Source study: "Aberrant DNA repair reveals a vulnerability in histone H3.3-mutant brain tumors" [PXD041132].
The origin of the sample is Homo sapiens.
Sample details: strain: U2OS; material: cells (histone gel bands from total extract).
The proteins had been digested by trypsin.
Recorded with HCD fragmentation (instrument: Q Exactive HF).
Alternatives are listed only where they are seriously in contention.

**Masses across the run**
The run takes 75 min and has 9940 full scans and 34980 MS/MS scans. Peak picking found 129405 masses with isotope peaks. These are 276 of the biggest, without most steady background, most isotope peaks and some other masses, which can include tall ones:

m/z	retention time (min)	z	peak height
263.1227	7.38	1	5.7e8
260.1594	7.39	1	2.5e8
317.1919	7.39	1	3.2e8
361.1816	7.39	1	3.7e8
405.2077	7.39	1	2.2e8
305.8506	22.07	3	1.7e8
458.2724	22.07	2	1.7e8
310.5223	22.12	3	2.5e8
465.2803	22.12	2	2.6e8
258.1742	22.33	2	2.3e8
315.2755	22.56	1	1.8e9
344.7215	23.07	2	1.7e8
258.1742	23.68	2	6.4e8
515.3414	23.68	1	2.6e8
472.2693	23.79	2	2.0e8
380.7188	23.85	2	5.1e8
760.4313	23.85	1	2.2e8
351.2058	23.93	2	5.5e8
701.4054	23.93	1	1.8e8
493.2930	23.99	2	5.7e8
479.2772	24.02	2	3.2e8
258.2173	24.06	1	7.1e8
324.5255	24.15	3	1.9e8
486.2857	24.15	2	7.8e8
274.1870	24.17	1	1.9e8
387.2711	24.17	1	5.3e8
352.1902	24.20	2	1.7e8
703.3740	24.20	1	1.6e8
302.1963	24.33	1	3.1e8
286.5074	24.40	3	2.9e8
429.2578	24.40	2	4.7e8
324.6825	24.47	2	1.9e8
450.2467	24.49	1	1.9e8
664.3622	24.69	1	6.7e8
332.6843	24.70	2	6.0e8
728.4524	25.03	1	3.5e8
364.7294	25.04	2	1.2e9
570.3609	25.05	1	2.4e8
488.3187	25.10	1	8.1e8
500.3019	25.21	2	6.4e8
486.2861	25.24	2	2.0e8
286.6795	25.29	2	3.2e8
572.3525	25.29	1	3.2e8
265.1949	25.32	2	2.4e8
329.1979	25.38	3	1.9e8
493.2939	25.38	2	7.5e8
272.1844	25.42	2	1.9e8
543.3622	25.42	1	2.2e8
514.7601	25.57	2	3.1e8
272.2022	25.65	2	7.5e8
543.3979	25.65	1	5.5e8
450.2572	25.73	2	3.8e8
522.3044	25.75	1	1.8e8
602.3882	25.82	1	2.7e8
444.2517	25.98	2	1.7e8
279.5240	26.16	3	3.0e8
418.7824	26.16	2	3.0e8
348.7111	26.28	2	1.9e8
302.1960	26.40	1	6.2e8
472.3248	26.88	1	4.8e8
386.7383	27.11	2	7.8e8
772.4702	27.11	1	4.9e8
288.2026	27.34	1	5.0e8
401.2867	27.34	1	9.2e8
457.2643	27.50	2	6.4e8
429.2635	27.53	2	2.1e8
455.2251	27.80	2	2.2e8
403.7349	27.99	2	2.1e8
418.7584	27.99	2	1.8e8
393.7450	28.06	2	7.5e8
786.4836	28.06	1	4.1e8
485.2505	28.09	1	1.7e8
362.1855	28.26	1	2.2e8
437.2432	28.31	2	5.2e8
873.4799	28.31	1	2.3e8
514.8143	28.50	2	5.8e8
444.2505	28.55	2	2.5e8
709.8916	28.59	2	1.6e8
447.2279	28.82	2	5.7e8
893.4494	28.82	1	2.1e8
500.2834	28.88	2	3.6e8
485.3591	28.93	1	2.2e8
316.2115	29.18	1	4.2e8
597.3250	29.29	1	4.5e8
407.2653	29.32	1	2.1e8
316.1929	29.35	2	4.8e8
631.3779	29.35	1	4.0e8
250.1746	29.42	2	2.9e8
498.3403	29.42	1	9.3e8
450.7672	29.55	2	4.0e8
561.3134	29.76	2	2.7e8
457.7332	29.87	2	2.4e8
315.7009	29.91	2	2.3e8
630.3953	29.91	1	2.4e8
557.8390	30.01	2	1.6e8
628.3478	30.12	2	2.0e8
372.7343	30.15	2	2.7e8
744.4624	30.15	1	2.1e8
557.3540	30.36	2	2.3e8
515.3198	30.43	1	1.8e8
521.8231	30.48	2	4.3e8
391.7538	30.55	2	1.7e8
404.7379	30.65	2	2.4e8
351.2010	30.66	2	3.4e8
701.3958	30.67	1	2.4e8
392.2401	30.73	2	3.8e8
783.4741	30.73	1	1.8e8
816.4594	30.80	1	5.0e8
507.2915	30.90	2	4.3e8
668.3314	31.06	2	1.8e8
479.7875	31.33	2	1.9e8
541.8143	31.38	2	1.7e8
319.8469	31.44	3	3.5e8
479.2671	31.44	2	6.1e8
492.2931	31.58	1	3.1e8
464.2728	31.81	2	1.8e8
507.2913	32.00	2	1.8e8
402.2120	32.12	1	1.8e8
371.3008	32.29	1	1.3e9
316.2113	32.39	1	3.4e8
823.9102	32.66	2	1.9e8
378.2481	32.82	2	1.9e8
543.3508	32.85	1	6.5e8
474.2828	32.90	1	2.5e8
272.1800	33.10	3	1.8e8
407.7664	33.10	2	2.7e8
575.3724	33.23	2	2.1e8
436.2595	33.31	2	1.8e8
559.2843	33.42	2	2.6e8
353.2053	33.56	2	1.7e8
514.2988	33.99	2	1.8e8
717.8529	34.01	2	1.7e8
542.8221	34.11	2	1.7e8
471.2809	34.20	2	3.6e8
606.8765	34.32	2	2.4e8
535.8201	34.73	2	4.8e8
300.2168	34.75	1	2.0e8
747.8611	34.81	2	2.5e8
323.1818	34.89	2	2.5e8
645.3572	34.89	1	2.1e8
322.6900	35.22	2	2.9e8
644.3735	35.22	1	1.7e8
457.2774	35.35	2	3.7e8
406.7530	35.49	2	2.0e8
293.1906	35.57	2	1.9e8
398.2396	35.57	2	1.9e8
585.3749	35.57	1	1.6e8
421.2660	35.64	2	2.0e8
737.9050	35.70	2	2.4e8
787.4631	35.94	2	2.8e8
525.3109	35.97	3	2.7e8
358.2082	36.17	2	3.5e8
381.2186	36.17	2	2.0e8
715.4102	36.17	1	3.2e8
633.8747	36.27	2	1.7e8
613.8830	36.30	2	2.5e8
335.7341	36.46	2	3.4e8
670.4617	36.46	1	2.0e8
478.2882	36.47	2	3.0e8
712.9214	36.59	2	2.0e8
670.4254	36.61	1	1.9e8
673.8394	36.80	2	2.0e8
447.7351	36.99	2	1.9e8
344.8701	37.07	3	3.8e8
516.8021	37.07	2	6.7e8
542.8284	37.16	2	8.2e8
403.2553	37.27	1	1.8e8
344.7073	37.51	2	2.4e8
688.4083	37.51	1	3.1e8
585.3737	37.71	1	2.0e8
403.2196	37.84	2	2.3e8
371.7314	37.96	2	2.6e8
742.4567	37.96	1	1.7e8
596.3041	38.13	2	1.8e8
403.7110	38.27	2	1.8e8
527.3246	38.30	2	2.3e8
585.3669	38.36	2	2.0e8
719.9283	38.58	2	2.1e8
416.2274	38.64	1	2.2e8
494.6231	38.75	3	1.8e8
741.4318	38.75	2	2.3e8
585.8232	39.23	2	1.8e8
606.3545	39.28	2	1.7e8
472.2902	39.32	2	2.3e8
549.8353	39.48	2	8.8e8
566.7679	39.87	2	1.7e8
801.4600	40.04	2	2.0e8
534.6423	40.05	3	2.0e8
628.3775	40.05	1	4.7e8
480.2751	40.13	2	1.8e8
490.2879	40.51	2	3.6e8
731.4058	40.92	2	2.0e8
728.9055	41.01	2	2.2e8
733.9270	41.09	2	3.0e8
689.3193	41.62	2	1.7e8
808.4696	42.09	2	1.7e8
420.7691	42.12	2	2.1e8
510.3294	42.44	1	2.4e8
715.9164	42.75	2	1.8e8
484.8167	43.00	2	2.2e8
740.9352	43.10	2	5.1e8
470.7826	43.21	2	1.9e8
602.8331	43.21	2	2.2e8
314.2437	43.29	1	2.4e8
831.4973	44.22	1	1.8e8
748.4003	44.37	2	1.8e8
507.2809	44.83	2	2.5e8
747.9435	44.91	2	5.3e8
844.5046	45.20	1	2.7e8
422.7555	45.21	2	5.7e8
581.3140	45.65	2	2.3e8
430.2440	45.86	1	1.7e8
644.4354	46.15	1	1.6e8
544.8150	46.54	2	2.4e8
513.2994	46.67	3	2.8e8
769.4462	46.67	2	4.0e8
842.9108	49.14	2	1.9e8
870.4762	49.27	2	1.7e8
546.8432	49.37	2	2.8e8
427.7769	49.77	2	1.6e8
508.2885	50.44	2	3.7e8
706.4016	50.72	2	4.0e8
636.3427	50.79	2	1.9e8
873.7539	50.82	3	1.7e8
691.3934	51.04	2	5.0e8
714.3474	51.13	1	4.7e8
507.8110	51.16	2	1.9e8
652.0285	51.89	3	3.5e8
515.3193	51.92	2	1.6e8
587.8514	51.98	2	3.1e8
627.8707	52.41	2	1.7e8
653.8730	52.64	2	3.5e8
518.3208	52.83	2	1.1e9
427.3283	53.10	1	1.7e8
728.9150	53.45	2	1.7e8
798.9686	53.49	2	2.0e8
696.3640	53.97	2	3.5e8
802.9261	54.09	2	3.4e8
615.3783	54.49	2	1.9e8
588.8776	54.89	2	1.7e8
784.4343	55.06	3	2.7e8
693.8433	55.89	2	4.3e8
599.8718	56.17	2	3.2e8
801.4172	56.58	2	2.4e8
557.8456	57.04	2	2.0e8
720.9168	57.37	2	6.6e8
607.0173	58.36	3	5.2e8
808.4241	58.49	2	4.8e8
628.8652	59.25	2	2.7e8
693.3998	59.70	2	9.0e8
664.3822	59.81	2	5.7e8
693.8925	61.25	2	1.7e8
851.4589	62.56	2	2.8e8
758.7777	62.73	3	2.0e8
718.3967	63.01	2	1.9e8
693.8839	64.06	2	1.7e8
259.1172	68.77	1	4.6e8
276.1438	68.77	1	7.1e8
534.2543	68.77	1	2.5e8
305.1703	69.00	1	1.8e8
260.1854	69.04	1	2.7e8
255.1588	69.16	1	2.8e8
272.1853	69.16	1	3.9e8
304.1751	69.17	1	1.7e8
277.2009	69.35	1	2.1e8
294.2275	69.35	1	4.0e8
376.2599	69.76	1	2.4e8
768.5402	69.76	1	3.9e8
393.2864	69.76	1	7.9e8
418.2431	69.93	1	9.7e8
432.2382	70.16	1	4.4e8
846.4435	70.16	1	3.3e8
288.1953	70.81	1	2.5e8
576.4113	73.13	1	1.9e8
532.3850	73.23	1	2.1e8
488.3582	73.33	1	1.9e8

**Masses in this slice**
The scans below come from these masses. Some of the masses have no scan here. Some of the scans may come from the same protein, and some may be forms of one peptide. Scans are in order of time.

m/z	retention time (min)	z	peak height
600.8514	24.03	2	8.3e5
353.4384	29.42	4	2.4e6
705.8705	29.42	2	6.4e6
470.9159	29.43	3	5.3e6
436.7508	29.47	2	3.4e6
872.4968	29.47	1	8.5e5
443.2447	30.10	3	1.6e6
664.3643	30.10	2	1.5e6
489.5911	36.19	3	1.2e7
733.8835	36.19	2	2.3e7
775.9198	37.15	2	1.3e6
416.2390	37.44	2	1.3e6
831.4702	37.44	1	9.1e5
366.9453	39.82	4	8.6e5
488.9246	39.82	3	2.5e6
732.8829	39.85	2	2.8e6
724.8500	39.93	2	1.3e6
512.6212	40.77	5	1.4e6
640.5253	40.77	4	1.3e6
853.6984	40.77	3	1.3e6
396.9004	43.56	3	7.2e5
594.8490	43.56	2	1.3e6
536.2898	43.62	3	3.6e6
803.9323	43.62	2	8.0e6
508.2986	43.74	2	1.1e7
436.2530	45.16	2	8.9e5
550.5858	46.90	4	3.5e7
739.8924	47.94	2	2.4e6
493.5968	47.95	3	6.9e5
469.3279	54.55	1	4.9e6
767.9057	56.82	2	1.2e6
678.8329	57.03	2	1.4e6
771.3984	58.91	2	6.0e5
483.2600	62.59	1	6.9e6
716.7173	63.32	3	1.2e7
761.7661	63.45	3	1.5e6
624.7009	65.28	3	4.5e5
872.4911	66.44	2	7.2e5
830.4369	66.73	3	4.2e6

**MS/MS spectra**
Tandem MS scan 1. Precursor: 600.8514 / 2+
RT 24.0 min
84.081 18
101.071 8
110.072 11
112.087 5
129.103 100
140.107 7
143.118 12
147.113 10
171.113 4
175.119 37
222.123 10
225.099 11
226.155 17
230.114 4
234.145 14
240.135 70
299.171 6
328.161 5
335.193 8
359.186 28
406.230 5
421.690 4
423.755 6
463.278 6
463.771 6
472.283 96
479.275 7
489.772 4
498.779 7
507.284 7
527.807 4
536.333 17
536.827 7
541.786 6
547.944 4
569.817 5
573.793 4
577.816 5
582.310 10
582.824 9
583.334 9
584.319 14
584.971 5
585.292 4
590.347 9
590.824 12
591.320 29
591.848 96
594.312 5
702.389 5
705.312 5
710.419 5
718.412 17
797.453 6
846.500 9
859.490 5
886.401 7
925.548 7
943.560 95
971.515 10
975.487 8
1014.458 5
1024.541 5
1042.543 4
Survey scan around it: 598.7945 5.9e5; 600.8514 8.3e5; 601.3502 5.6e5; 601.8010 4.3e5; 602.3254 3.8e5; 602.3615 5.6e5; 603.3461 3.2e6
Match: EKPKQK(prop)ATSK
Assignment confidence: strong
Competing matches: -
From: Protein DEK (DEK, P35659)
Identified fragments:
147.11,y1 +K
234.15,y2 +S
335.19,y3 +T
406.23,y4 +A
590.35,y5 +K(prop)
718.41,y6 +Q
846.50,y7 +K
423.76,y7^2+
943.56,y8 +P
472.28,y8^2+
536.33,y9^2+ +K
129.10,y1-H2O
925.55,y8-H2O
463.28,y8-H2O^2+
463.77,y8-NH3^2+
240.14,b2-H2O
591.85,parent-H2O^2+
226.16,int KP
710.42,int PKQK(prop)AT
84.08,imm(K-NH3)
101.07,imm(Q)

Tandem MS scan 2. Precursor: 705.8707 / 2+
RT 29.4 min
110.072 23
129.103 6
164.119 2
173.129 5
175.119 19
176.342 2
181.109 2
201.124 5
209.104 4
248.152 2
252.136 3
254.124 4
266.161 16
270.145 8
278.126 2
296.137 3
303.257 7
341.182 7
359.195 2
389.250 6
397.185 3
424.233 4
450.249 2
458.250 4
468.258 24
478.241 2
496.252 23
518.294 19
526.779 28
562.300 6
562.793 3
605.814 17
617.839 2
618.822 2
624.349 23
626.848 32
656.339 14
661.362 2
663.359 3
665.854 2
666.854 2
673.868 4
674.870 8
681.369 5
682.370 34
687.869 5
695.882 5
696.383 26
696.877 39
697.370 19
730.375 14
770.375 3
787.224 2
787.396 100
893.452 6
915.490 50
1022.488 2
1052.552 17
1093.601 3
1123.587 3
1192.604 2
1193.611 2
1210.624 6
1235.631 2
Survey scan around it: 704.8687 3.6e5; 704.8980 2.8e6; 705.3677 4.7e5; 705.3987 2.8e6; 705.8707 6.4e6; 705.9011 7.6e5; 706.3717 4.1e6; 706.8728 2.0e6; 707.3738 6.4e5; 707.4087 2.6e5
Match: VTSAHKGPDETLR
Assignment confidence: very strong
Competing matches: -
From: Bifunctional phosphoribosylaminoimidazole carboxylase/phosphoribosylaminoimidazole succinocarboxamide synthetase (PAICS, P22234)
Identified fragments:
175.12,y1 +R
389.25,y3 +TL
518.29,y4 +E
730.38,y6 +PD
787.40,y7 +G
915.49,y8 +K
458.25,y8^2+
1052.55,y9 +H
526.78,y9^2+
1123.59,y10 +A
562.30,y10^2+
1210.62,y11 +S
605.81,y11^2+
656.34,y12^2+ +T
201.12,b2 +VT
359.20,b4 +SA
496.25,b5 +H
624.35,b6 +K
681.37,b7 +G
893.45,b9 +PD
1022.49,b10 +E
618.82,b12^2+ +TL
770.38,y7-NH3
1192.60,y11-H2O
270.15,b3-H2O
478.24,b5-H2O
663.36,b7-H2O
173.13,a2
468.26,a5
181.11,int AH-CO
209.10,int AH
266.16,int HK
278.13,int SAH-H2O
296.14,int SAH
397.19,int TSAH
424.23,int SAHK
110.07,imm(H)
1193.61,y11-H2O iso1

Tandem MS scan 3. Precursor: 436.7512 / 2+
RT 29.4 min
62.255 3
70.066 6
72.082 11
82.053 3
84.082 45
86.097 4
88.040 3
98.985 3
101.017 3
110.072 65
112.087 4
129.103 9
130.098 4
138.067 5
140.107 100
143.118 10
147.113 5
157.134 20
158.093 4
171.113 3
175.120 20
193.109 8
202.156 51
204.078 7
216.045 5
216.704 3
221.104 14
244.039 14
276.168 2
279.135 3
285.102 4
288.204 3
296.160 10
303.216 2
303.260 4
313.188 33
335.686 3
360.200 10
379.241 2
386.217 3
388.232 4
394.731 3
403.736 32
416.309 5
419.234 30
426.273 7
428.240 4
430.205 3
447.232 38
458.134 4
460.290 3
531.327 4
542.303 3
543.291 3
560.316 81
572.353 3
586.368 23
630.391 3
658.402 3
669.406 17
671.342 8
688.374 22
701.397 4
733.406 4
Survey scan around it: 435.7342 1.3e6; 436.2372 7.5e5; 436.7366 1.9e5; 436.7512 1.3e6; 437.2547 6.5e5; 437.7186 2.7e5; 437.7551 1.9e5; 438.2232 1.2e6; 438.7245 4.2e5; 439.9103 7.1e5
Match: K(prop)QLSGQR
Assignment confidence: strong
Competing matches: -
From: Four and a half LIM domains protein 2 (FHL2, Q14192)
Identified fragments:
175.12,y1 +R
360.20,y3 +GQ
447.23,y4 +S
560.32,y5 +L
688.37,y6 +Q
313.19,b2 +K(prop)Q
426.27,b3 +L
158.09,y1-NH3
430.21,y4-NH3
542.30,y5-H2O
543.29,y5-NH3
335.69,y6-H2O^2+
296.16,b2-NH3
157.13,a1
428.24,parent-NH3^2+
86.10,imm(L/I)
112.09,imm(R-NH3)

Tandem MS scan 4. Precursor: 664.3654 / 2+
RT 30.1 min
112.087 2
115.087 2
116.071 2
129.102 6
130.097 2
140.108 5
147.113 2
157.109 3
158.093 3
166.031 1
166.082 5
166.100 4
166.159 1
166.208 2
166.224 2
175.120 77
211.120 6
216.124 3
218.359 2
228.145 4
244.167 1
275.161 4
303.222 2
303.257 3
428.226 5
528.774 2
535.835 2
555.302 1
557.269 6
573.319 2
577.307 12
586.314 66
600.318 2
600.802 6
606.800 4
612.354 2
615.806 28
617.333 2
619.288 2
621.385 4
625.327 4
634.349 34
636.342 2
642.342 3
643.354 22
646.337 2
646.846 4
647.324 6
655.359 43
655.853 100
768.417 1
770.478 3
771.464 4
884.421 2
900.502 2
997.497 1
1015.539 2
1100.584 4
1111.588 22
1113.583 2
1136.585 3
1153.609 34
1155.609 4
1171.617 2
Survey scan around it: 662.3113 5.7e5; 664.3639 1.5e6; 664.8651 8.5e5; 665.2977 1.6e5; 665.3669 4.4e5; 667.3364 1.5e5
Match: ARAEEAAGQLRR
Assignment confidence: very strong
Competing matches: -
From: Retinol dehydrogenase 14 (RDH14, Q9HBH5)
Identified fragments:
175.12,y1 +R
771.46,y7
900.50,y8 +E
1100.58,y10 +AE
228.15,b2 +AR
428.23,b4 +AE
557.27,b5 +E
884.42,b9
1153.61,b11 +LR
577.31,b11^2+
157.11,y1-H2O
158.09,y1-NH3
612.35,y5-NH3
211.12,b2-NH3
1136.59,b11-NH3
655.36,parent-H2O^2+
655.85,parent-NH3^2+
112.09,imm(R-NH3)

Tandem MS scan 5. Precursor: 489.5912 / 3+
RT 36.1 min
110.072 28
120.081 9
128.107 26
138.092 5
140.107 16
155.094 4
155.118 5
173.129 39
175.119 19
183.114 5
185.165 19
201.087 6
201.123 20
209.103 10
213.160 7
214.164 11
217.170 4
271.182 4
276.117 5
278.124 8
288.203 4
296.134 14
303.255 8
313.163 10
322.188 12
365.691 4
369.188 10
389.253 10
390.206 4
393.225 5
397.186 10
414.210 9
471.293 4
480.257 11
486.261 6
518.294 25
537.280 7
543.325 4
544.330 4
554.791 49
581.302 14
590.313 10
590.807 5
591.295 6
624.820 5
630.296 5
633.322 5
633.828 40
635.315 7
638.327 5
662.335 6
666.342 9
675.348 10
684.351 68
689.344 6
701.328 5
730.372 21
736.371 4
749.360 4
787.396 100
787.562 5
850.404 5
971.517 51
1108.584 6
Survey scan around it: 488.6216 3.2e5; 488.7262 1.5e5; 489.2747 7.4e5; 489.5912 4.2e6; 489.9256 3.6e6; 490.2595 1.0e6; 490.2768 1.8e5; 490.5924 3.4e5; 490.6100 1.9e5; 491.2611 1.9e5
Relative to scan 2, this peptide measures about 56.02 Da heavier. Recurring here: scan 2's b2, y1, y3, y4, y6 and y7. Moved by the same mass, divided by the ion's charge: scan 2's y8 to 971.52, y8^2+ to 486.26, y9 to 1108.58, y9^2+ to 554.79, y10^2+ to 590.31.
Match: VTSAHK(prop)GPDETLR
Assignment confidence: strong
Competing matches: -
From: Bifunctional phosphoribosylaminoimidazole carboxylase/phosphoribosylaminoimidazole succinocarboxamide synthetase (PAICS, P22234)
Identified fragments:
175.12,y1 +R
288.20,y2 +L
389.25,y3 +T
518.29,y4 +E
633.32,y5 +D
730.37,y6 +P
365.69,y6^2+
787.40,y7 +G
971.52,y8 +K(prop)
486.26,y8^2+
1108.58,y9 +H
554.79,y9^2+
590.31,y10^2+ +A
633.83,y11^2+ +S
684.35,y12^2+ +T
201.12,b2 +VT
581.30,y10-H2O^2+
624.82,y11-H2O^2+
675.35,y12-H2O^2+
183.11,b2-H2O
173.13,a2
209.10,int AH
278.12,int SAH-H2O
296.13,int SAH
322.19,int HK(prop)
393.23,int AHK(prop)
397.19,int TSAH
480.26,int SAHK(prop)
110.07,imm(H)

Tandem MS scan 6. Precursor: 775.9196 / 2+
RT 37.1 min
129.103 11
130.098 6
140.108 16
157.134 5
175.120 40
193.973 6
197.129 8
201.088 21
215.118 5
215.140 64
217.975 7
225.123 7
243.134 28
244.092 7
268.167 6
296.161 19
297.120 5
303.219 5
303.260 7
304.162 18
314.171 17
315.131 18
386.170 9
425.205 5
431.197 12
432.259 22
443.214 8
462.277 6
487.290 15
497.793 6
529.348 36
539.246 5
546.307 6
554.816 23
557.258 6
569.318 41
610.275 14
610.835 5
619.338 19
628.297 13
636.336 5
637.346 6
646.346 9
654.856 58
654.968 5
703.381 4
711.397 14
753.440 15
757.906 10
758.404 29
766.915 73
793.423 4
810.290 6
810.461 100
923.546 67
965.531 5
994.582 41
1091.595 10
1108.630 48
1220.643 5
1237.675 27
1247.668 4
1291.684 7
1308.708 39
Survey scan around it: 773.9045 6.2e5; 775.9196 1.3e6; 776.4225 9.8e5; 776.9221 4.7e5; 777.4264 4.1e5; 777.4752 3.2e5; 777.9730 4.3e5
Match: EIAENALGK(prop)HKER
Assignment confidence: strong
Competing matches: -
From: Heterogeneous nuclear ribonucleoprotein H3 (HNRNPH3, P31942)
Identified fragments:
175.12,y1 +R
304.16,y2 +E
432.26,y3 +K
569.32,y4 +H
753.44,y5 +K(prop)
810.46,y6 +G
923.55,y7 +L
462.28,y7^2+
994.58,y8 +A
497.79,y8^2+
1108.63,y9 +N
554.82,y9^2+
1237.68,y10 +E
619.34,y10^2+
1308.71,y11 +A
654.86,y11^2+
711.40,y12^2+ +I
243.13,b2 +EI
314.17,b3 +A
443.21,b4 +E
557.26,b5 +N
628.30,b6 +A
1247.67,b11
1091.60,y9-NH3
546.31,y9-NH3^2+
1220.64,y10-NH3
1291.68,y11-NH3
646.35,y11-NH3^2+
225.12,b2-H2O
296.16,b3-H2O
425.21,b4-H2O
539.25,b5-H2O
215.14,a2
766.92,parent-H2O^2+
201.09,int AE
244.09,int EN
297.12,int AEN-H2O
315.13,int AEN
386.17,int AENA

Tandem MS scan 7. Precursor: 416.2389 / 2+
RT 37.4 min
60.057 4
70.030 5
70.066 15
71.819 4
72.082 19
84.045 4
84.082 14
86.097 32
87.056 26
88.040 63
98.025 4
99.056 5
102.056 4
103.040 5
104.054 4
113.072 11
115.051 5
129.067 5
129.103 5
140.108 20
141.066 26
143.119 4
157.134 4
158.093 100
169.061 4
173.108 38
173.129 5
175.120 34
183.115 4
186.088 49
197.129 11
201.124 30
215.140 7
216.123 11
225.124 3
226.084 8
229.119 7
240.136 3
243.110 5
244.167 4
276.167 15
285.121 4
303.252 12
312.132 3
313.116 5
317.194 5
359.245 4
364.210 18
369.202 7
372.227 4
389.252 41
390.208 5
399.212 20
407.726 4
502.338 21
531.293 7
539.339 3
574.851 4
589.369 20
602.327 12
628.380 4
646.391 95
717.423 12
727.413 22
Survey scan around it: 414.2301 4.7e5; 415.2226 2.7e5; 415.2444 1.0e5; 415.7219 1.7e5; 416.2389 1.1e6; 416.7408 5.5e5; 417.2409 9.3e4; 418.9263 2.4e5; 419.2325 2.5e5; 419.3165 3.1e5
Match: NAGSLLTR
Assignment confidence: very strong
Competing matches: -
From: V-type proton ATPase subunit C 1 (ATP6V1C1, P21283)
Identified fragments:
175.12,y1 +R
276.17,y2 +T
389.25,y3 +L
502.34,y4 +L
589.37,y5 +S
646.39,y6 +G
717.42,y7 +A
186.09,b2 +NA
243.11,b3 +G
372.23,y3-NH3
628.38,y6-H2O
169.06,b2-NH3
226.08,b3-NH3
312.13,b4-H2O
313.12,b4-NH3
87.06,a1
158.09,a2
407.73,parent-NH3^2+
129.07,int AG
173.13,int SL-CO
183.12,int SL-H2O
197.13,int LT-H2O
201.12,int SL
215.14,int LT
86.10,imm(L/I)

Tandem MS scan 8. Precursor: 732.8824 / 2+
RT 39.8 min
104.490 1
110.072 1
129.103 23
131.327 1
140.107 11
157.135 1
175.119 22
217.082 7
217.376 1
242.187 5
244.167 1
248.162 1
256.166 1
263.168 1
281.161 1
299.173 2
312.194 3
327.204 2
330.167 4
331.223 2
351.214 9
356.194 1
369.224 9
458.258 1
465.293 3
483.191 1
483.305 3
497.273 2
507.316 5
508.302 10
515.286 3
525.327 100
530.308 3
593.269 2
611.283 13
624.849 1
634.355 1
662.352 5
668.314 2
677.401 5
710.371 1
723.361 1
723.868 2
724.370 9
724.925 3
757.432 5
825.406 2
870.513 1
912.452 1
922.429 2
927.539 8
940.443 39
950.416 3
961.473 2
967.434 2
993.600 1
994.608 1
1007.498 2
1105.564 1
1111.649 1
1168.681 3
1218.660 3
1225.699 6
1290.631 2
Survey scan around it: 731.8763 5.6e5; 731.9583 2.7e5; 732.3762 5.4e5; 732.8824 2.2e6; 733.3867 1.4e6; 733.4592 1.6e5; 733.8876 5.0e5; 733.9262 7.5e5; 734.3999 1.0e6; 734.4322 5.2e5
Match: SEIKGFYDPPRR
Assignment confidence: very strong
Competing matches: -
From: Heterogeneous nuclear ribonucleoprotein H3 (HNRNPH3, P31942)
Identified fragments:
175.12,y1 +R
331.22,y2 +R
525.33,y4 +PP
1007.50,y8
624.85,y10^2+ +IK
217.08,b2 +SE
330.17,b3 +I
458.26,b4 +K
515.29,b5 +G
662.35,b6 +F
825.41,b7 +Y
940.44,b8 +D
507.32,y4-H2O
508.30,y4-NH3
497.27,b5-H2O
922.43,b8-H2O
634.36,a6
912.45,a8
724.37,parent-NH3^2+
242.19,int IK
351.21,int PPR
483.19,int GFYD

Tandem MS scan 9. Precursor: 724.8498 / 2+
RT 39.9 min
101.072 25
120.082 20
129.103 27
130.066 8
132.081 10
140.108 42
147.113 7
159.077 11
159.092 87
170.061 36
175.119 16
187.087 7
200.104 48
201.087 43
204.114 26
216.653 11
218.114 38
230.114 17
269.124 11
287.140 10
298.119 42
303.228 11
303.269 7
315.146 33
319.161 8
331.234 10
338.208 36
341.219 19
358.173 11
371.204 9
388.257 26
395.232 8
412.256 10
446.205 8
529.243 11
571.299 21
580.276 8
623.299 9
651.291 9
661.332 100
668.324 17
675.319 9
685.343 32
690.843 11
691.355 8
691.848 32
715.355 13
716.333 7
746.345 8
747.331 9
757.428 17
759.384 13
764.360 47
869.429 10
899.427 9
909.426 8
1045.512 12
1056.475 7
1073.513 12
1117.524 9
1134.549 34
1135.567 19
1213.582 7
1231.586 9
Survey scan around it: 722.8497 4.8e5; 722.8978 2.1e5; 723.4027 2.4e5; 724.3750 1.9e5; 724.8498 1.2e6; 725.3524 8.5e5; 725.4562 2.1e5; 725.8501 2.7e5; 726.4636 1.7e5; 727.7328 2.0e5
Match: WQKQNPSGFGTQA
Assignment confidence: very strong
Competing matches: -
From: UDP-glucose 4-epimerase (GALE, Q14376)
Identified fragments:
218.11,y2 +QA
319.16,y3 +T
580.28,y6 +GFG
764.36,y8 +PS
1134.55,y11 +KQN
315.15,b2 +WQ
571.30,b4 +KQ
685.34,b5 +N
869.43,b7 +PS
1073.51,b9 +GF
1231.59,b11 +GT
200.10,y2-H2O
201.09,y2-NH3
358.17,y4-H2O
746.35,y8-H2O
747.33,y8-NH3
1117.52,y11-NH3
623.30,y12-NH3^2+
298.12,b2-NH3
909.43,b8-NH3
1213.58,b11-H2O
716.33,parent-NH3^2+
159.08,int GT
230.11,int TQ
371.20,int KQN
446.21,int PSGFG
101.07,imm(Q)
120.08,imm(F)
159.09,imm(W)

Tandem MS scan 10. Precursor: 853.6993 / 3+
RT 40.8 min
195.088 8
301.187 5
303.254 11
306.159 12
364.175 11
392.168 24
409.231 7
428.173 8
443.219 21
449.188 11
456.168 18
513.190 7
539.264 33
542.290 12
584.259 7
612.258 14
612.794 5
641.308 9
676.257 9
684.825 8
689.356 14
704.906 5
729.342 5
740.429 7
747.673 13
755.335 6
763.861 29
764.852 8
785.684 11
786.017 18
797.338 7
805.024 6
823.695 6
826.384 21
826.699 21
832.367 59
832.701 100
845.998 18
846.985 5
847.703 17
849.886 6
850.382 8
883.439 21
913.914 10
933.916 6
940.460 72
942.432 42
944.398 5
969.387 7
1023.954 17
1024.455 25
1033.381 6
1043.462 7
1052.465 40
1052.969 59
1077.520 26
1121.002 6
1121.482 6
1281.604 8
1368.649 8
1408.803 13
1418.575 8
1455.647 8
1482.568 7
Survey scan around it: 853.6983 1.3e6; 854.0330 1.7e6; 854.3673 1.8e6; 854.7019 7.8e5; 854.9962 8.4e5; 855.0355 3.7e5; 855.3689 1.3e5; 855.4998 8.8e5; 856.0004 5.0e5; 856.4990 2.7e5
Match: GM(ox)GGHGYGGAGDASSGFHGGHFVHMR
Assignment confidence: very strong
Competing matches: -
From: Heterogeneous nuclear ribonucleoprotein H3 (HNRNPH3, P31942)
Identified fragments:
306.16,y2 +MR
443.22,y3 +H
542.29,y4 +V
689.36,y5 +F
883.44,y7 +GH
940.46,y8 +G
1077.52,y9 +H
539.26,y9^2+
612.79,y10^2+ +F
1281.60,y11 +G
641.31,y11^2+
1368.65,y12 +S
684.83,y12^2+
763.86,y14^2+ +AS
849.89,y16^2+ +GD
913.91,y18^2+ +GA
942.43,y19^2+ +G
1023.95,y20^2+ +Y
1052.47,y21^2+ +G
1121.00,y22^2+ +H
785.68,y24^3+ +GG
456.17,b5
513.19,b6 +G
676.26,b7 +Y
1033.38,b12
1482.57,b17
933.92,y19-NH3^2+
1043.46,y21-H2O^2+
392.17,b5-CH4SO
449.19,b6-CH4SO
612.26,b7-CH4SO
797.34,b10-CH4SO
969.39,b12-CH4SO
1418.58,b17-CH4SO
428.17,a5
832.37,parent-CH4SO^3+
847.70,parent-H2O^3+
195.09,int GH
786.02,y24^3+ iso1
832.70,parent-CH4SO^3+ iso1
850.38,y16^2+ iso1
1024.46,y20^2+ iso1
1052.97,y21^2+ iso1

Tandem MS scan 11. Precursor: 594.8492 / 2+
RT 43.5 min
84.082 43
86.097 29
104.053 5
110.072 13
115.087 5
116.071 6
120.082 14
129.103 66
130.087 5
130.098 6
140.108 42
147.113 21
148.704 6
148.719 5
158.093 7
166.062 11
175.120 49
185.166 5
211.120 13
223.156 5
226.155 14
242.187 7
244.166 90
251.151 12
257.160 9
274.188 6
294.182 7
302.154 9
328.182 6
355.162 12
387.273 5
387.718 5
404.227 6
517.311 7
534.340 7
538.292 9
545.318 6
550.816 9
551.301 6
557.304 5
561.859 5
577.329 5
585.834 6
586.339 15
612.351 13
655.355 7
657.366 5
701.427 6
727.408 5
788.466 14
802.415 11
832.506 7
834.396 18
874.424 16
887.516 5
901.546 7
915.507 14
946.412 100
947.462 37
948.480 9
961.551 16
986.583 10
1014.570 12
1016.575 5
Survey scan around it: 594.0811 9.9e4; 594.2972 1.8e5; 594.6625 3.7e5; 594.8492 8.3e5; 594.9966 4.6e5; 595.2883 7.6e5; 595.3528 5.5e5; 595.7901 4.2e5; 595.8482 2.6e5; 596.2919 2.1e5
Match: ARENK(prop)FIVR
Assignment confidence: strong
Competing matches: -
From: V-type proton ATPase subunit C 1 (ATP6V1C1, P21283)
Identified fragments:
175.12,y1 +R
274.19,y2 +V
387.27,y3 +I
534.34,y4 +F
832.51,y6 +NK(prop)
961.55,y7 +E
655.36,b5
328.18,b5^2+
802.42,b6 +F
915.51,b7 +I
1014.57,b8 +V
158.09,y1-NH3
257.16,y2-NH3
517.31,y4-NH3
550.82,y8-NH3^2+
211.12,b2-NH3
887.52,a7
986.58,a8
586.34,parent-NH3^2+
86.10,imm(L/I)
120.08,imm(F)

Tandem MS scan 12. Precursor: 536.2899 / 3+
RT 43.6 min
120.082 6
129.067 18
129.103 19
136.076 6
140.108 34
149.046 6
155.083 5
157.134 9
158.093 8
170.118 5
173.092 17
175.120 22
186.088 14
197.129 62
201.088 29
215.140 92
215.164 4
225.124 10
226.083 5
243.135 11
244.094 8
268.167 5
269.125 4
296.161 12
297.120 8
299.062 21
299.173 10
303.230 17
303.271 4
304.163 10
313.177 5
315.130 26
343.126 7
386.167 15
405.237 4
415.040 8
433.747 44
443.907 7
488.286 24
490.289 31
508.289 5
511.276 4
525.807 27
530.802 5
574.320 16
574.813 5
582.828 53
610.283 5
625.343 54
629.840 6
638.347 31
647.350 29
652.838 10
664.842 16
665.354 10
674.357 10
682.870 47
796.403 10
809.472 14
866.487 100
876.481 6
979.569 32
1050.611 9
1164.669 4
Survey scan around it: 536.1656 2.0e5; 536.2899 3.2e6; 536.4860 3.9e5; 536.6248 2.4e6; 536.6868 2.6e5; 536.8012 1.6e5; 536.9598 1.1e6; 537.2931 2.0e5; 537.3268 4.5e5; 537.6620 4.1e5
Against scan 6, the neutral mass is about 56.02 Da heavier. Shared peaks include that scan's b2, y1 and y2. Shifted by that mass: scan 6's y3 to 488.29, y4 to 625.34, y5 to 809.47, y6 to 866.49, y7 to 979.57.
Match: EIAENALGK(prop)HK(prop)ER
Assignment confidence: strong
Competing matches: -
From: Heterogeneous nuclear ribonucleoprotein H3 (HNRNPH3, P31942)
Identified fragments:
175.12,y1 +R
304.16,y2 +E
488.29,y3 +K(prop)
625.34,y4 +H
313.18,y4^2+
809.47,y5 +K(prop)
405.24,y5^2+
866.49,y6 +G
433.75,y6^2+
979.57,y7 +L
490.29,y7^2+
1050.61,y8 +A
525.81,y8^2+
582.83,y9^2+ +N
647.35,y10^2+ +E
682.87,y11^2+ +A
243.14,b2 +EI
158.09,y1-NH3
574.32,y9-NH3^2+
638.35,y10-H2O^2+
674.36,y11-NH3^2+
225.12,b2-H2O
296.16,b3-H2O
610.28,b6-H2O
215.14,a2
173.09,int AE-CO
186.09,int NA
201.09,int AE
226.08,int EN-H2O
244.09,int EN
297.12,int AEN-H2O
299.17,int NAL
315.13,int AEN
386.17,int AENA

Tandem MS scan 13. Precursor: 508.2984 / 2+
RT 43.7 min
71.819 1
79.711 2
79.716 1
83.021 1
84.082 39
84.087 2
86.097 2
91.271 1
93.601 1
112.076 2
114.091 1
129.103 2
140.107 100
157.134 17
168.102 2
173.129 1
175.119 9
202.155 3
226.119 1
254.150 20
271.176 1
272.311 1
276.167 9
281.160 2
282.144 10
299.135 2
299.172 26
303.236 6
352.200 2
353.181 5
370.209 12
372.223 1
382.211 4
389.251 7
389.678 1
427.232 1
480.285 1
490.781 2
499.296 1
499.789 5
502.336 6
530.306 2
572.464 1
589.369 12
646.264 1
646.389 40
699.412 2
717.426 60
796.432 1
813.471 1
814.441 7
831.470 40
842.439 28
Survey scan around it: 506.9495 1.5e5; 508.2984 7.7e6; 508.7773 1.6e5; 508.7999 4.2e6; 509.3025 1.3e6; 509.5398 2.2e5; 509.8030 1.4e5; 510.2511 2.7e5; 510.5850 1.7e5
Against scan 7, the neutral mass is about 184.12 Da heavier. The peaks in common include scan 7's y1, y2, y3, y4, y5, y6 and y7. Moved by the same mass: that scan's b2 to 370.21 (b3 here), b3 to 427.23 (b4 here).
Match: K(prop)NAGSLLTR
Assignment confidence: moderate
Competing matches: (prop)-KNAGSLLTR, very weak
Localization is not certain.
From: V-type proton ATPase subunit C 1 (ATP6V1C1, P21283)
Identified fragments under the best match:
175.12,y1 +R
276.17,y2 +T
389.25,y3 +L
502.34,y4 +L
589.37,y5 +S
646.39,y6 +G
717.43,y7 +A
831.47,y8 +N
299.17,b2 +K(prop)N
370.21,b3 +A
427.23,b4 +G
372.22,y3-NH3
699.41,y7-H2O
814.44,y8-NH3
281.16,b2-H2O
282.14,b2-NH3
352.20,b3-H2O
353.18,b3-NH3
157.13,a1
271.18,a2
499.30,parent-H2O^2+
499.79,parent-NH3^2+
86.10,imm(L/I)

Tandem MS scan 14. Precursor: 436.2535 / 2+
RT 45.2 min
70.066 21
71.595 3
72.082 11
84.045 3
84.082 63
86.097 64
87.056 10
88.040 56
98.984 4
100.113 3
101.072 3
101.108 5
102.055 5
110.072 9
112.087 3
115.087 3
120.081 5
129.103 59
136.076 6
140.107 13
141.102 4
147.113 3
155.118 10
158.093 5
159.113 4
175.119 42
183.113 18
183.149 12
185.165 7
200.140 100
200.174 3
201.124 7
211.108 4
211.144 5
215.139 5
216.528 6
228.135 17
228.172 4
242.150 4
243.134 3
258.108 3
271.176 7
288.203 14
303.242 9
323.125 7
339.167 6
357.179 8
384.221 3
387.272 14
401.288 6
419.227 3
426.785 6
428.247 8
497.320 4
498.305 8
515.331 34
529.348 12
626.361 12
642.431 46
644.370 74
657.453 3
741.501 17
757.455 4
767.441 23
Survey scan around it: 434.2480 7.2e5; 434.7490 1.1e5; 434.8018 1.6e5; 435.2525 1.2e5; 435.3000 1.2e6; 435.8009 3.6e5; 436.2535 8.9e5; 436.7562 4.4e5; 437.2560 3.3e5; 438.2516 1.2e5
Match: NLEQVLR
Assignment confidence: strong
Competing matches: -
Identified fragments:
175.12,y1 +R
288.20,y2 +L
387.27,y3 +V
515.33,y4 +Q
644.37,y5 +E
757.46,y6 +L
228.14,b2 +NL
357.18,b3 +E
158.09,y1-NH3
271.18,y2-NH3
497.32,y4-H2O
498.31,y4-NH3
626.36,y5-H2O
211.11,b2-NH3
339.17,b3-H2O
87.06,a1
200.14,a2
215.14,int LE-CO
243.13,int LE
258.11,int EQ
72.08,imm(V)
84.05,imm(E-H2O)
86.10,imm(L/I)
101.07,imm(Q)
102.06,imm(E)
112.09,imm(R-NH3)

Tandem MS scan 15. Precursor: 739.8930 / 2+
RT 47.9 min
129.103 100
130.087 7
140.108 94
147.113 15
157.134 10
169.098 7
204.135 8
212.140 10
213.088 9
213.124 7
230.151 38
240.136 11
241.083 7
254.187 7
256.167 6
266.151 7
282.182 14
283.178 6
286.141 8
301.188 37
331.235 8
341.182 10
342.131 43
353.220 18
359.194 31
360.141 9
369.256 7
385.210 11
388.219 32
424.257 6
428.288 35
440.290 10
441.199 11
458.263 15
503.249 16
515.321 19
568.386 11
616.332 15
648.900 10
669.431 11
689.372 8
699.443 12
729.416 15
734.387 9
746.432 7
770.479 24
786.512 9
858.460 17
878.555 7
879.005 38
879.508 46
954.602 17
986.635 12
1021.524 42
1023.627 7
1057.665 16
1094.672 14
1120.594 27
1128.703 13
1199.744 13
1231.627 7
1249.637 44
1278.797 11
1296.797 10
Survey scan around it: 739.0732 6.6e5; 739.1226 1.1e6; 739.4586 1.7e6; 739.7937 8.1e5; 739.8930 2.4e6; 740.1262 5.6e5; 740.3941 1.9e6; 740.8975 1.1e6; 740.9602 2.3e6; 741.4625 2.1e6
Match: TKEVYELLDSPGK
Assignment confidence: very strong
Competing matches: -
From: Bifunctional phosphoribosylaminoimidazole carboxylase/phosphoribosylaminoimidazole succinocarboxamide synthetase (PAICS, P22234)
Identified fragments:
147.11,y1 +K
204.14,y2 +G
301.19,y3 +P
388.22,y4 +S
503.25,y5 +D
616.33,y6 +L
729.42,y7 +L
858.46,y8 +E
1021.52,y9 +Y
1120.59,y10 +V
1249.64,y11 +E
689.37,y12^2+ +K
230.15,b2 +TK
359.19,b3 +E
458.26,b4 +V
129.10,y1-H2O
130.09,y1-NH3
283.18,y3-H2O
1231.63,y11-H2O
212.14,b2-H2O
213.12,b2-NH3
341.18,b3-H2O

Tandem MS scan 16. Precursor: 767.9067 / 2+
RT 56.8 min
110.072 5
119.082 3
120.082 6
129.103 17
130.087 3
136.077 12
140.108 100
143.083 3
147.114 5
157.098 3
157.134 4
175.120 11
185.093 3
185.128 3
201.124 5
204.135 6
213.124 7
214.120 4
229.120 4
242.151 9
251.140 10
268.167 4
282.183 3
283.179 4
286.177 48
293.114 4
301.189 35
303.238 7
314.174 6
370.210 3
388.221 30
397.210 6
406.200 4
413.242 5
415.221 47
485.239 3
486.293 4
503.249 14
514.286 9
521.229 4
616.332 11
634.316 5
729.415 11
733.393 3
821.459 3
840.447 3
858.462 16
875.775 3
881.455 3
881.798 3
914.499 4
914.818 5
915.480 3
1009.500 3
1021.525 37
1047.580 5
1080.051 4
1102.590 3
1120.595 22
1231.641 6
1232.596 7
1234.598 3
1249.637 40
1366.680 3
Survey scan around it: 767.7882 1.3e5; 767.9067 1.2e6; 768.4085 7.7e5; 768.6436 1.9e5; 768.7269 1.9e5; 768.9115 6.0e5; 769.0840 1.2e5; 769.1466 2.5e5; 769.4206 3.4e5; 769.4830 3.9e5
Compared with scan 15, the neutral mass is about 56.03 Da heavier. Recurring here: that scan's y4, y5, y6, y7, y8, y9, y10 and y11. Shifted by that mass: that scan's b2 to 286.18, b3 to 415.22, b4 to 514.29.
Match: TK(prop)EVYELLDSPGK
Assignment confidence: strong
Competing matches: -
From: Bifunctional phosphoribosylaminoimidazole carboxylase/phosphoribosylaminoimidazole succinocarboxamide synthetase (PAICS, P22234)
Identified fragments:
147.11,y1 +K
204.14,y2 +G
301.19,y3 +P
388.22,y4 +S
503.25,y5 +D
616.33,y6 +L
729.42,y7 +L
858.46,y8 +E
1021.53,y9 +Y
1120.60,y10 +V
1249.64,y11 +E
286.18,b2 +TK(prop)
415.22,b3 +E
514.29,b4 +V
129.10,y1-H2O
130.09,y1-NH3
283.18,y3-H2O
370.21,y4-H2O
485.24,y5-H2O
840.45,y8-H2O
1102.59,y10-H2O
268.17,b2-H2O
397.21,b3-H2O
486.29,a4
157.10,int SP-CO
185.09,int SP
201.12,int EV-CO
229.12,int EV
293.11,int YE
314.17,int K(prop)E
406.20,int YEL
413.24,int K(prop)EV
521.23,int EVYE
136.08,imm(Y)

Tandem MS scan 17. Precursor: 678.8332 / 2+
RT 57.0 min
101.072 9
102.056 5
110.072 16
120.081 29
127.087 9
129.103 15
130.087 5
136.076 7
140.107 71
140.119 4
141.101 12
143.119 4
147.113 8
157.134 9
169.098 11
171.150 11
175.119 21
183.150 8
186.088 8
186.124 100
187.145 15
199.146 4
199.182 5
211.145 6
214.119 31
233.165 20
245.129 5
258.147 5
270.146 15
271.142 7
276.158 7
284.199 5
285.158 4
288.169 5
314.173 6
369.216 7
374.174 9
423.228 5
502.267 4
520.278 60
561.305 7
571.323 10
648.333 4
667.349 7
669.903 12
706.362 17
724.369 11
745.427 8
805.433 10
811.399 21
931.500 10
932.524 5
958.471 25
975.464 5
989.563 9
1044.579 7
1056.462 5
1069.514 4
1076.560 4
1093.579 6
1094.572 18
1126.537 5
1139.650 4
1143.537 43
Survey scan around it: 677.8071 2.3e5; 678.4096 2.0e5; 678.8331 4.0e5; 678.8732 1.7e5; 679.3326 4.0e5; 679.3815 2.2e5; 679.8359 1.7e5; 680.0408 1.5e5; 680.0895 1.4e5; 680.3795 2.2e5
Match: NVGQFSGFPFEK
Assignment confidence: very strong
Competing matches: -
From: Protein DEK (DEK, P35659)
Identified fragments:
147.11,y1 +K
276.16,y2 +E
423.23,y3 +F
520.28,y4 +P
667.35,y5 +F
724.37,y6 +G
811.40,y7 +S
958.47,y8 +F
1143.54,y10 +GQ
214.12,b2 +NV
271.14,b3 +G
129.10,y1-H2O
130.09,y1-NH3
258.15,y2-H2O
502.27,y4-H2O
706.36,y6-H2O
1069.51,y9-NH3
1126.54,y10-NH3
186.12,a2
186.09,int GQ
245.13,int FP
285.16,int VGQ
374.17,int PFE
101.07,imm(Q)
102.06,imm(E)
120.08,imm(F)

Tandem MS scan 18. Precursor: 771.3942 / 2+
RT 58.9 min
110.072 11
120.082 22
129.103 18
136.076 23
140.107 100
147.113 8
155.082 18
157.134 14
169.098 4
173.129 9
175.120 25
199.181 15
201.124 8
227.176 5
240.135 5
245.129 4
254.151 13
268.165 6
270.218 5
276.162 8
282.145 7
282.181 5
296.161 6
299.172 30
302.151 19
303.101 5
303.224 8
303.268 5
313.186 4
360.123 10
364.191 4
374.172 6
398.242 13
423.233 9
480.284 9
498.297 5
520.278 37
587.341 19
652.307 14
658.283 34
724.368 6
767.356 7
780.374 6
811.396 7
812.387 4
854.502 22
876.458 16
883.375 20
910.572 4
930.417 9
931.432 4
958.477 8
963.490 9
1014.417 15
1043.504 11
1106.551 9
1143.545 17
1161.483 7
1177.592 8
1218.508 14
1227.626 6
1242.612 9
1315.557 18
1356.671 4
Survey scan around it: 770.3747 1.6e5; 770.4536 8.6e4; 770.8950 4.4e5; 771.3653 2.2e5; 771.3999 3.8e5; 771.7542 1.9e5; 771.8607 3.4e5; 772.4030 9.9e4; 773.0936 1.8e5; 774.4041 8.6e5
Match: K(prop)NVGQFSGFPFEK with an M+1 precursor
Assignment confidence: moderate
Competing matches: -
From: Protein DEK (DEK, P35659), if the peptide is right
Identified fragments:
147.11,y1 +K
520.28,y4 +PFE
724.37,y6 +GF
811.40,y7 +S
958.48,y8 +F
1143.55,y10 +GQ
1242.61,y11 +V
1356.67,y12 +N
299.17,b2 +K(prop)N
398.24,b3 +V
129.10,y1-H2O
282.15,b2-NH3
157.13,a1
302.15,int GFP
374.17,int PFE
120.08,imm(F)

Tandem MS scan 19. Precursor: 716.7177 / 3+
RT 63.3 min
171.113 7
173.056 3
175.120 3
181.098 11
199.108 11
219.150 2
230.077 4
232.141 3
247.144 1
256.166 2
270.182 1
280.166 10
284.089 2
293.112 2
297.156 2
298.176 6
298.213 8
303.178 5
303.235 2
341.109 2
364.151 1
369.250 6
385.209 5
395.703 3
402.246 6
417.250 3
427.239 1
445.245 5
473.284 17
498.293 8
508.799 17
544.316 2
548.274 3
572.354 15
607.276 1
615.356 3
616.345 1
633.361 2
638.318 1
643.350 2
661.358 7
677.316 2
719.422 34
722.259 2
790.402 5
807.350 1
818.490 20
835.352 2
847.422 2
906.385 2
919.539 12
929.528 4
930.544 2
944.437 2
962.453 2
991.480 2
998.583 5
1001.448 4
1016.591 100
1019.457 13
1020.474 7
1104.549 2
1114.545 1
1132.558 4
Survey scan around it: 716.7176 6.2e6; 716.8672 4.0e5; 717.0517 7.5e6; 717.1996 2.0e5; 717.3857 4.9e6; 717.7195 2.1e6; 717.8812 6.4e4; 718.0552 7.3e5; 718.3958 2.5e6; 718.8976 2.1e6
Match: IK(prop)AEYEGDGIPTVFVAVAGR
Assignment confidence: strong
Competing matches: -
From: Bifunctional phosphoribosylaminoimidazole carboxylase/phosphoribosylaminoimidazole succinocarboxamide synthetase (PAICS, P22234)
Identified fragments:
175.12,y1 +R
232.14,y2 +G
303.18,y3 +A
402.25,y4 +V
473.28,y5 +A
572.35,y6 +V
719.42,y7 +F
818.49,y8 +V
919.54,y9 +T
1016.59,y10 +P
508.80,y10^2+
298.21,b2 +IK(prop)
369.25,b3 +A
498.29,b4 +E
661.36,b5 +Y
790.40,b6 +E
395.70,b6^2+
847.42,b7 +G
962.45,b8 +D
1132.56,b10 +GI
998.58,y10-H2O
643.35,b5-H2O
944.44,b8-H2O
1114.55,b10-H2O
633.36,a5
171.11,int GI
173.06,int GD
181.10,int PT-H2O
199.11,int PT
219.15,int VF-CO
230.08,int GDG
247.14,int VF
256.17,int K(prop)A
270.18,int VAV
280.17,int PTV-H2O
293.11,int EY
298.18,int PTV
364.15,int AEY
385.21,int K(prop)AE
417.25,int VFVA
445.25,int PTVF
544.32,int PTVFV
548.27,int K(prop)AEY
615.36,int PTVFVA

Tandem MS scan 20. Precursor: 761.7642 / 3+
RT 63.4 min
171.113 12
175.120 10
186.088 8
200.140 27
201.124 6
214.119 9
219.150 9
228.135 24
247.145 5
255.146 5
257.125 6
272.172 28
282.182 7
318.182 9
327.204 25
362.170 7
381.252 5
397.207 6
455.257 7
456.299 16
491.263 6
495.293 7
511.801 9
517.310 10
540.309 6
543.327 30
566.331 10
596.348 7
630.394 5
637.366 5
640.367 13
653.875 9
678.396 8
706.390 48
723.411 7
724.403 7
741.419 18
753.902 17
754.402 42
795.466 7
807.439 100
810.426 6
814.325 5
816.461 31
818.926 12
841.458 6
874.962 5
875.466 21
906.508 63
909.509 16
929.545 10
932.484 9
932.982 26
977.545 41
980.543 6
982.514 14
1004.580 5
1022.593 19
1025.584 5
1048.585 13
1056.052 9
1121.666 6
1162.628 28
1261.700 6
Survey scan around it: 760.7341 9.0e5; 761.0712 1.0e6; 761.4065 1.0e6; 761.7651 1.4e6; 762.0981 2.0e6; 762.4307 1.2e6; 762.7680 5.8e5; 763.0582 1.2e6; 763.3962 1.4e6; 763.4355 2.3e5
Match: NLVEK(prop)TPALVNAAVTYSK(prop)PR
Assignment confidence: strong
Competing matches: -
From: ATP synthase F(0) complex subunit g, mitochondrial (ATP5MG, O75964)
Identified fragments:
175.12,y1 +R
272.17,y2 +P
456.30,y3 +K(prop)
543.33,y4 +S
706.39,y5 +Y
807.44,y6 +T
906.51,y7 +V
977.55,y8 +A
1048.59,y9 +A
1162.63,y10 +N
1261.70,y11 +V
723.41,y13^2+ +AL
228.14,b2 +NL
327.20,b3 +V
640.37,b5 +EK(prop)
741.42,b6 +T
909.51,b8 +PA
455.26,b8^2+
1022.59,b9 +L
511.80,b9^2+
1121.67,b10 +V
653.88,b12^2+ +NA
255.15,y2-NH3
1004.58,b9-H2O
200.14,a2
171.11,int AV
186.09,int NA
201.12,int VT
214.12,int VN
257.13,int NAA
282.18,int K(prop)P
381.25,int PALV
495.29,int PALVN
566.33,int PALVNA

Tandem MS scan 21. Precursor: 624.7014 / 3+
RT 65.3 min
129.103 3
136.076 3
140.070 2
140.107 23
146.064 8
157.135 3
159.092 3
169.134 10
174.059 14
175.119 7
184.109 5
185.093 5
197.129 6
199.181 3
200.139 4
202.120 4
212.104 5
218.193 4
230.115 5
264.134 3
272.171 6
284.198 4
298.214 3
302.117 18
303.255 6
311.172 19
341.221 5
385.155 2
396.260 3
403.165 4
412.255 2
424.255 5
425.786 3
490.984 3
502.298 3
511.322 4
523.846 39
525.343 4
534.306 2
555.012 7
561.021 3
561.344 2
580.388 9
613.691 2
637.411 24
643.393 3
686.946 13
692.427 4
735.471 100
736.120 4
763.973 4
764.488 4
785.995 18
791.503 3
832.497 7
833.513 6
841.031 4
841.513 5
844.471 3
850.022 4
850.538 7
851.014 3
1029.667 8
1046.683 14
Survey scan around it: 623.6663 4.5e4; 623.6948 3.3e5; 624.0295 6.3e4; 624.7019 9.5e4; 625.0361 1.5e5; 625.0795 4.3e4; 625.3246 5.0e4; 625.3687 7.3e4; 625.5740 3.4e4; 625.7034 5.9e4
Match: (ac)-MQTPVNIPVPVLRLPR
Assignment confidence: very strong
Competing matches: -
From: Gem-associated protein 7 (GEMIN7, Q9H840)
Identified fragments:
175.12,y1 +R
272.17,y2 +P
425.79,y7^2+
1046.68,y9 +PV
523.85,y9^2+
580.39,y10^2+ +I
637.41,y11^2+ +N
686.95,y12^2+ +V
735.47,y13^2+ +P
786.00,y14^2+ +T
850.02,y15^2+ +Q
174.06,b1 +(ac)-M
302.12,b2 +Q
403.17,b3 +T
1029.67,y9-NH3
841.51,y15-NH3^2+
385.16,b3-H2O
146.06,a1
169.13,int PV-CO
197.13,int PV
202.12,int QT-CO
212.10,int QT-H2O
230.12,int QT
311.17,int PVN
424.26,int PVNI

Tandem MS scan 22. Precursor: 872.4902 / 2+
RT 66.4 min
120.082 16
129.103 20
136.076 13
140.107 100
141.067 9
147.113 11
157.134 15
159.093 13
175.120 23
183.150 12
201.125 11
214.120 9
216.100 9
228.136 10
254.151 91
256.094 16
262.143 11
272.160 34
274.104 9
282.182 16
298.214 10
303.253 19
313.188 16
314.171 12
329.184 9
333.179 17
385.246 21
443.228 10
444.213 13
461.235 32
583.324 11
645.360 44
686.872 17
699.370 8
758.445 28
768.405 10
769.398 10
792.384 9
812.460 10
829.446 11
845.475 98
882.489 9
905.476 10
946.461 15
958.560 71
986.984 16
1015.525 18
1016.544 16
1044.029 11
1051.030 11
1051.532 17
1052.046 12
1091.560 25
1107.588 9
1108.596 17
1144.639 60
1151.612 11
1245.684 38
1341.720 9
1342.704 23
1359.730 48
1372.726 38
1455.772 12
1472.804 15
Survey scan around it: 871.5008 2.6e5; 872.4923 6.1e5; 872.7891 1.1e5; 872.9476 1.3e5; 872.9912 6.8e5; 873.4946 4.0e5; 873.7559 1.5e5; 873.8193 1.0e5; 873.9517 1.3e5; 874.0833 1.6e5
Match: ASILNTWISLK(prop)QADK
Assignment confidence: strong
Competing matches: -
From: Bifunctional phosphoribosylaminoimidazole carboxylase/phosphoribosylaminoimidazole succinocarboxamide synthetase (PAICS, P22234)
Identified fragments:
147.11,y1 +K
262.14,y2 +D
333.18,y3 +A
461.24,y4 +Q
645.36,y5 +K(prop)
758.45,y6 +L
845.48,y7 +S
958.56,y8 +I
1144.64,y9 +W
1245.68,y10 +T
1359.73,y11 +N
1472.80,y12 +L
272.16,b3 +ASI
385.25,b4 +L
129.10,y1-H2O
443.23,y4-H2O
444.21,y4-NH3
1341.72,y11-H2O
1342.70,y11-NH3
1455.77,y12-NH3
141.07,b2-H2O
254.15,b3-H2O
768.41,b7-H2O
769.40,b7-NH3
882.49,b8-NH3
201.13,int SI
216.10,int NT
228.14,int LN
298.21,int LK(prop)
313.19,int K(prop)Q
329.18,int LNT
159.09,imm(W)

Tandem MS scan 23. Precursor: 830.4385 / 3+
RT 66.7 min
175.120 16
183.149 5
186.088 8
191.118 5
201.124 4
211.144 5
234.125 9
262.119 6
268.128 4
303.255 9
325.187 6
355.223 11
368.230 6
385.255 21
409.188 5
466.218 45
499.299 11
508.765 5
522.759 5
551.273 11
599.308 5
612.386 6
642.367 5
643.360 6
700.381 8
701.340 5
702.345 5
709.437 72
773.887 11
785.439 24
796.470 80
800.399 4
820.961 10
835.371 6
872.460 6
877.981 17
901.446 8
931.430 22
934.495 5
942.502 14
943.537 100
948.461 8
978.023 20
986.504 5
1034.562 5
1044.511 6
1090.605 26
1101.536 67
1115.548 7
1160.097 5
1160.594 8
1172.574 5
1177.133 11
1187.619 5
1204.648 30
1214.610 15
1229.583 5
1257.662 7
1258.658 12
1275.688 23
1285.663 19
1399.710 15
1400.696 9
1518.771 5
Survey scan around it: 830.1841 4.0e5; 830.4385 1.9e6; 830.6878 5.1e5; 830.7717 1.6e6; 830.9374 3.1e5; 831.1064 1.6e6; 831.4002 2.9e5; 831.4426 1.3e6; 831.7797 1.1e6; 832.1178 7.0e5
Match: GLPFRATENDIANFFSPLNPIR
Assignment confidence: very strong
Competing matches: -
From: Heterogeneous nuclear ribonucleoprotein H3 (HNRNPH3, P31942)
Identified fragments:
175.12,y1 +R
385.26,y3 +PI
499.30,y4 +N
612.39,y5 +L
709.44,y6 +P
355.22,y6^2+
796.47,y7 +S
943.54,y8 +F
1090.61,y9 +F
1204.65,y10 +N
1275.69,y11 +A
1160.10,y20^2+
642.37,b6
872.46,b8 +TE
986.50,b9 +N
1101.54,b10 +D
551.27,b10^2+
1214.61,b11 +I
1285.66,b12 +A
1399.71,b13 +N
773.89,b14^2+ +F
368.23,y3-NH3
1187.62,y10-NH3
1257.66,y11-H2O
1258.66,y11-NH3
599.31,b11-NH3^2+
1044.51,b19-NH3^2+
183.15,int LP-CO
186.09,int AN
211.14,int LP
234.13,int NF-CO
262.12,int NF
325.19,int PLN
409.19,int NFF
1160.59,y20^2+ iso1

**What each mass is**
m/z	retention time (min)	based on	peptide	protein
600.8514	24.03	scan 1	EKPKQK(prop)ATSK	DEK
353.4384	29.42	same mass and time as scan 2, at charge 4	VTSAHKGPDETLR	PAICS
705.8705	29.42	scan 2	VTSAHKGPDETLR	PAICS
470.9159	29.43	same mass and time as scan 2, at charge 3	VTSAHKGPDETLR	PAICS
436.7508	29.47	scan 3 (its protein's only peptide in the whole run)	K(prop)QLSGQR	FHL2 (rests on one peptide)
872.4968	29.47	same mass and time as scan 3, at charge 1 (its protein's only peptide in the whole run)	K(prop)QLSGQR	FHL2 (rests on one peptide)
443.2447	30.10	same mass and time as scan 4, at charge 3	ARAEEAAGQLRR	RDH14
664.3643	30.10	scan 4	ARAEEAAGQLRR	RDH14
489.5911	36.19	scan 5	VTSAHK(prop)GPDETLR	PAICS
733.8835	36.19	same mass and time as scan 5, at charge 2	VTSAHK(prop)GPDETLR	PAICS
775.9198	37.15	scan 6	EIAENALGK(prop)HKER	HNRNPH3
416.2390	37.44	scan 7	NAGSLLTR	ATP6V1C1
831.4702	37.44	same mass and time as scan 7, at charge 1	NAGSLLTR	ATP6V1C1
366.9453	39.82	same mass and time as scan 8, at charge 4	SEIKGFYDPPRR	HNRNPH3
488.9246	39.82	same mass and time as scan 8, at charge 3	SEIKGFYDPPRR	HNRNPH3
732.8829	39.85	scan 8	SEIKGFYDPPRR	HNRNPH3
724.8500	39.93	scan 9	WQKQNPSGFGTQA	GALE
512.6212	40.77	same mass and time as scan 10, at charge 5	GM(ox)GGHGYGGAGDASSGFHGGHFVHMR	HNRNPH3
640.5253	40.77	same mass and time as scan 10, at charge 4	GM(ox)GGHGYGGAGDASSGFHGGHFVHMR	HNRNPH3
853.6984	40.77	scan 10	GM(ox)GGHGYGGAGDASSGFHGGHFVHMR	HNRNPH3
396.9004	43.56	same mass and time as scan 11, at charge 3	ARENK(prop)FIVR	ATP6V1C1
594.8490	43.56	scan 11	ARENK(prop)FIVR	ATP6V1C1
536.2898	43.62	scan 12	EIAENALGK(prop)HK(prop)ER	HNRNPH3
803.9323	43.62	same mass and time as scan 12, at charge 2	EIAENALGK(prop)HK(prop)ER	HNRNPH3
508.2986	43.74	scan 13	K(prop)NAGSLLTR (site uncertain)	ATP6V1C1
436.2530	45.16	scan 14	NLEQVLR	-
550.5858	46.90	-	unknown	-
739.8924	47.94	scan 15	TKEVYELLDSPGK	PAICS
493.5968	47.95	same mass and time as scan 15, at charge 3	TKEVYELLDSPGK	PAICS
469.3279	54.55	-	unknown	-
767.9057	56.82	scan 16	TK(prop)EVYELLDSPGK	PAICS
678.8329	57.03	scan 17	NVGQFSGFPFEK	DEK
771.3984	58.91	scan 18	K(prop)NVGQFSGFPFEK with an M+1 precursor (uncertain)	DEK, if the peptide is right
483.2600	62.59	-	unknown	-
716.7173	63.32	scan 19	IK(prop)AEYEGDGIPTVFVAVAGR	PAICS
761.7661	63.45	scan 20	NLVEK(prop)TPALVNAAVTYSK(prop)PR	ATP5MG
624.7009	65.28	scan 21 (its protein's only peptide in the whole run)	(ac)-MQTPVNIPVPVLRLPR	GEMIN7 (rests on one peptide)
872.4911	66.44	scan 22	ASILNTWISLK(prop)QADK	PAICS
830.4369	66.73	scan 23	GLPFRATENDIANFFSPLNPIR	HNRNPH3

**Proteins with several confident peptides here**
- Scans 1 and 17: 2 peptides of Protein DEK (DEK, P35659). These scans cover residues 126-137 and 263-272 of its 375 residues. Scan 18 may belong here too.
- Scans 2, 5, 15, 16, 19 and 22: 4 peptides of Bifunctional phosphoribosylaminoimidazole carboxylase/phosphoribosylaminoimidazole succinocarboxamide synthetase (PAICS, P22234). These scans cover residues 18-30, 299-331 and 404-418 of its 425 residues.
- Scans 6, 8, 10, 12 and 23: 4 peptides of Heterogeneous nuclear ribonucleoprotein H3 (HNRNPH3, P31942). These scans cover residues 68-80, 94-105 and 175-222 of its 346 residues.
- Scans 7, 11 and 13: 3 peptides of V-type proton ATPase subunit C 1 (ATP6V1C1, P21283). These scans cover residues 156-164 and 241-249 of its 382 residues.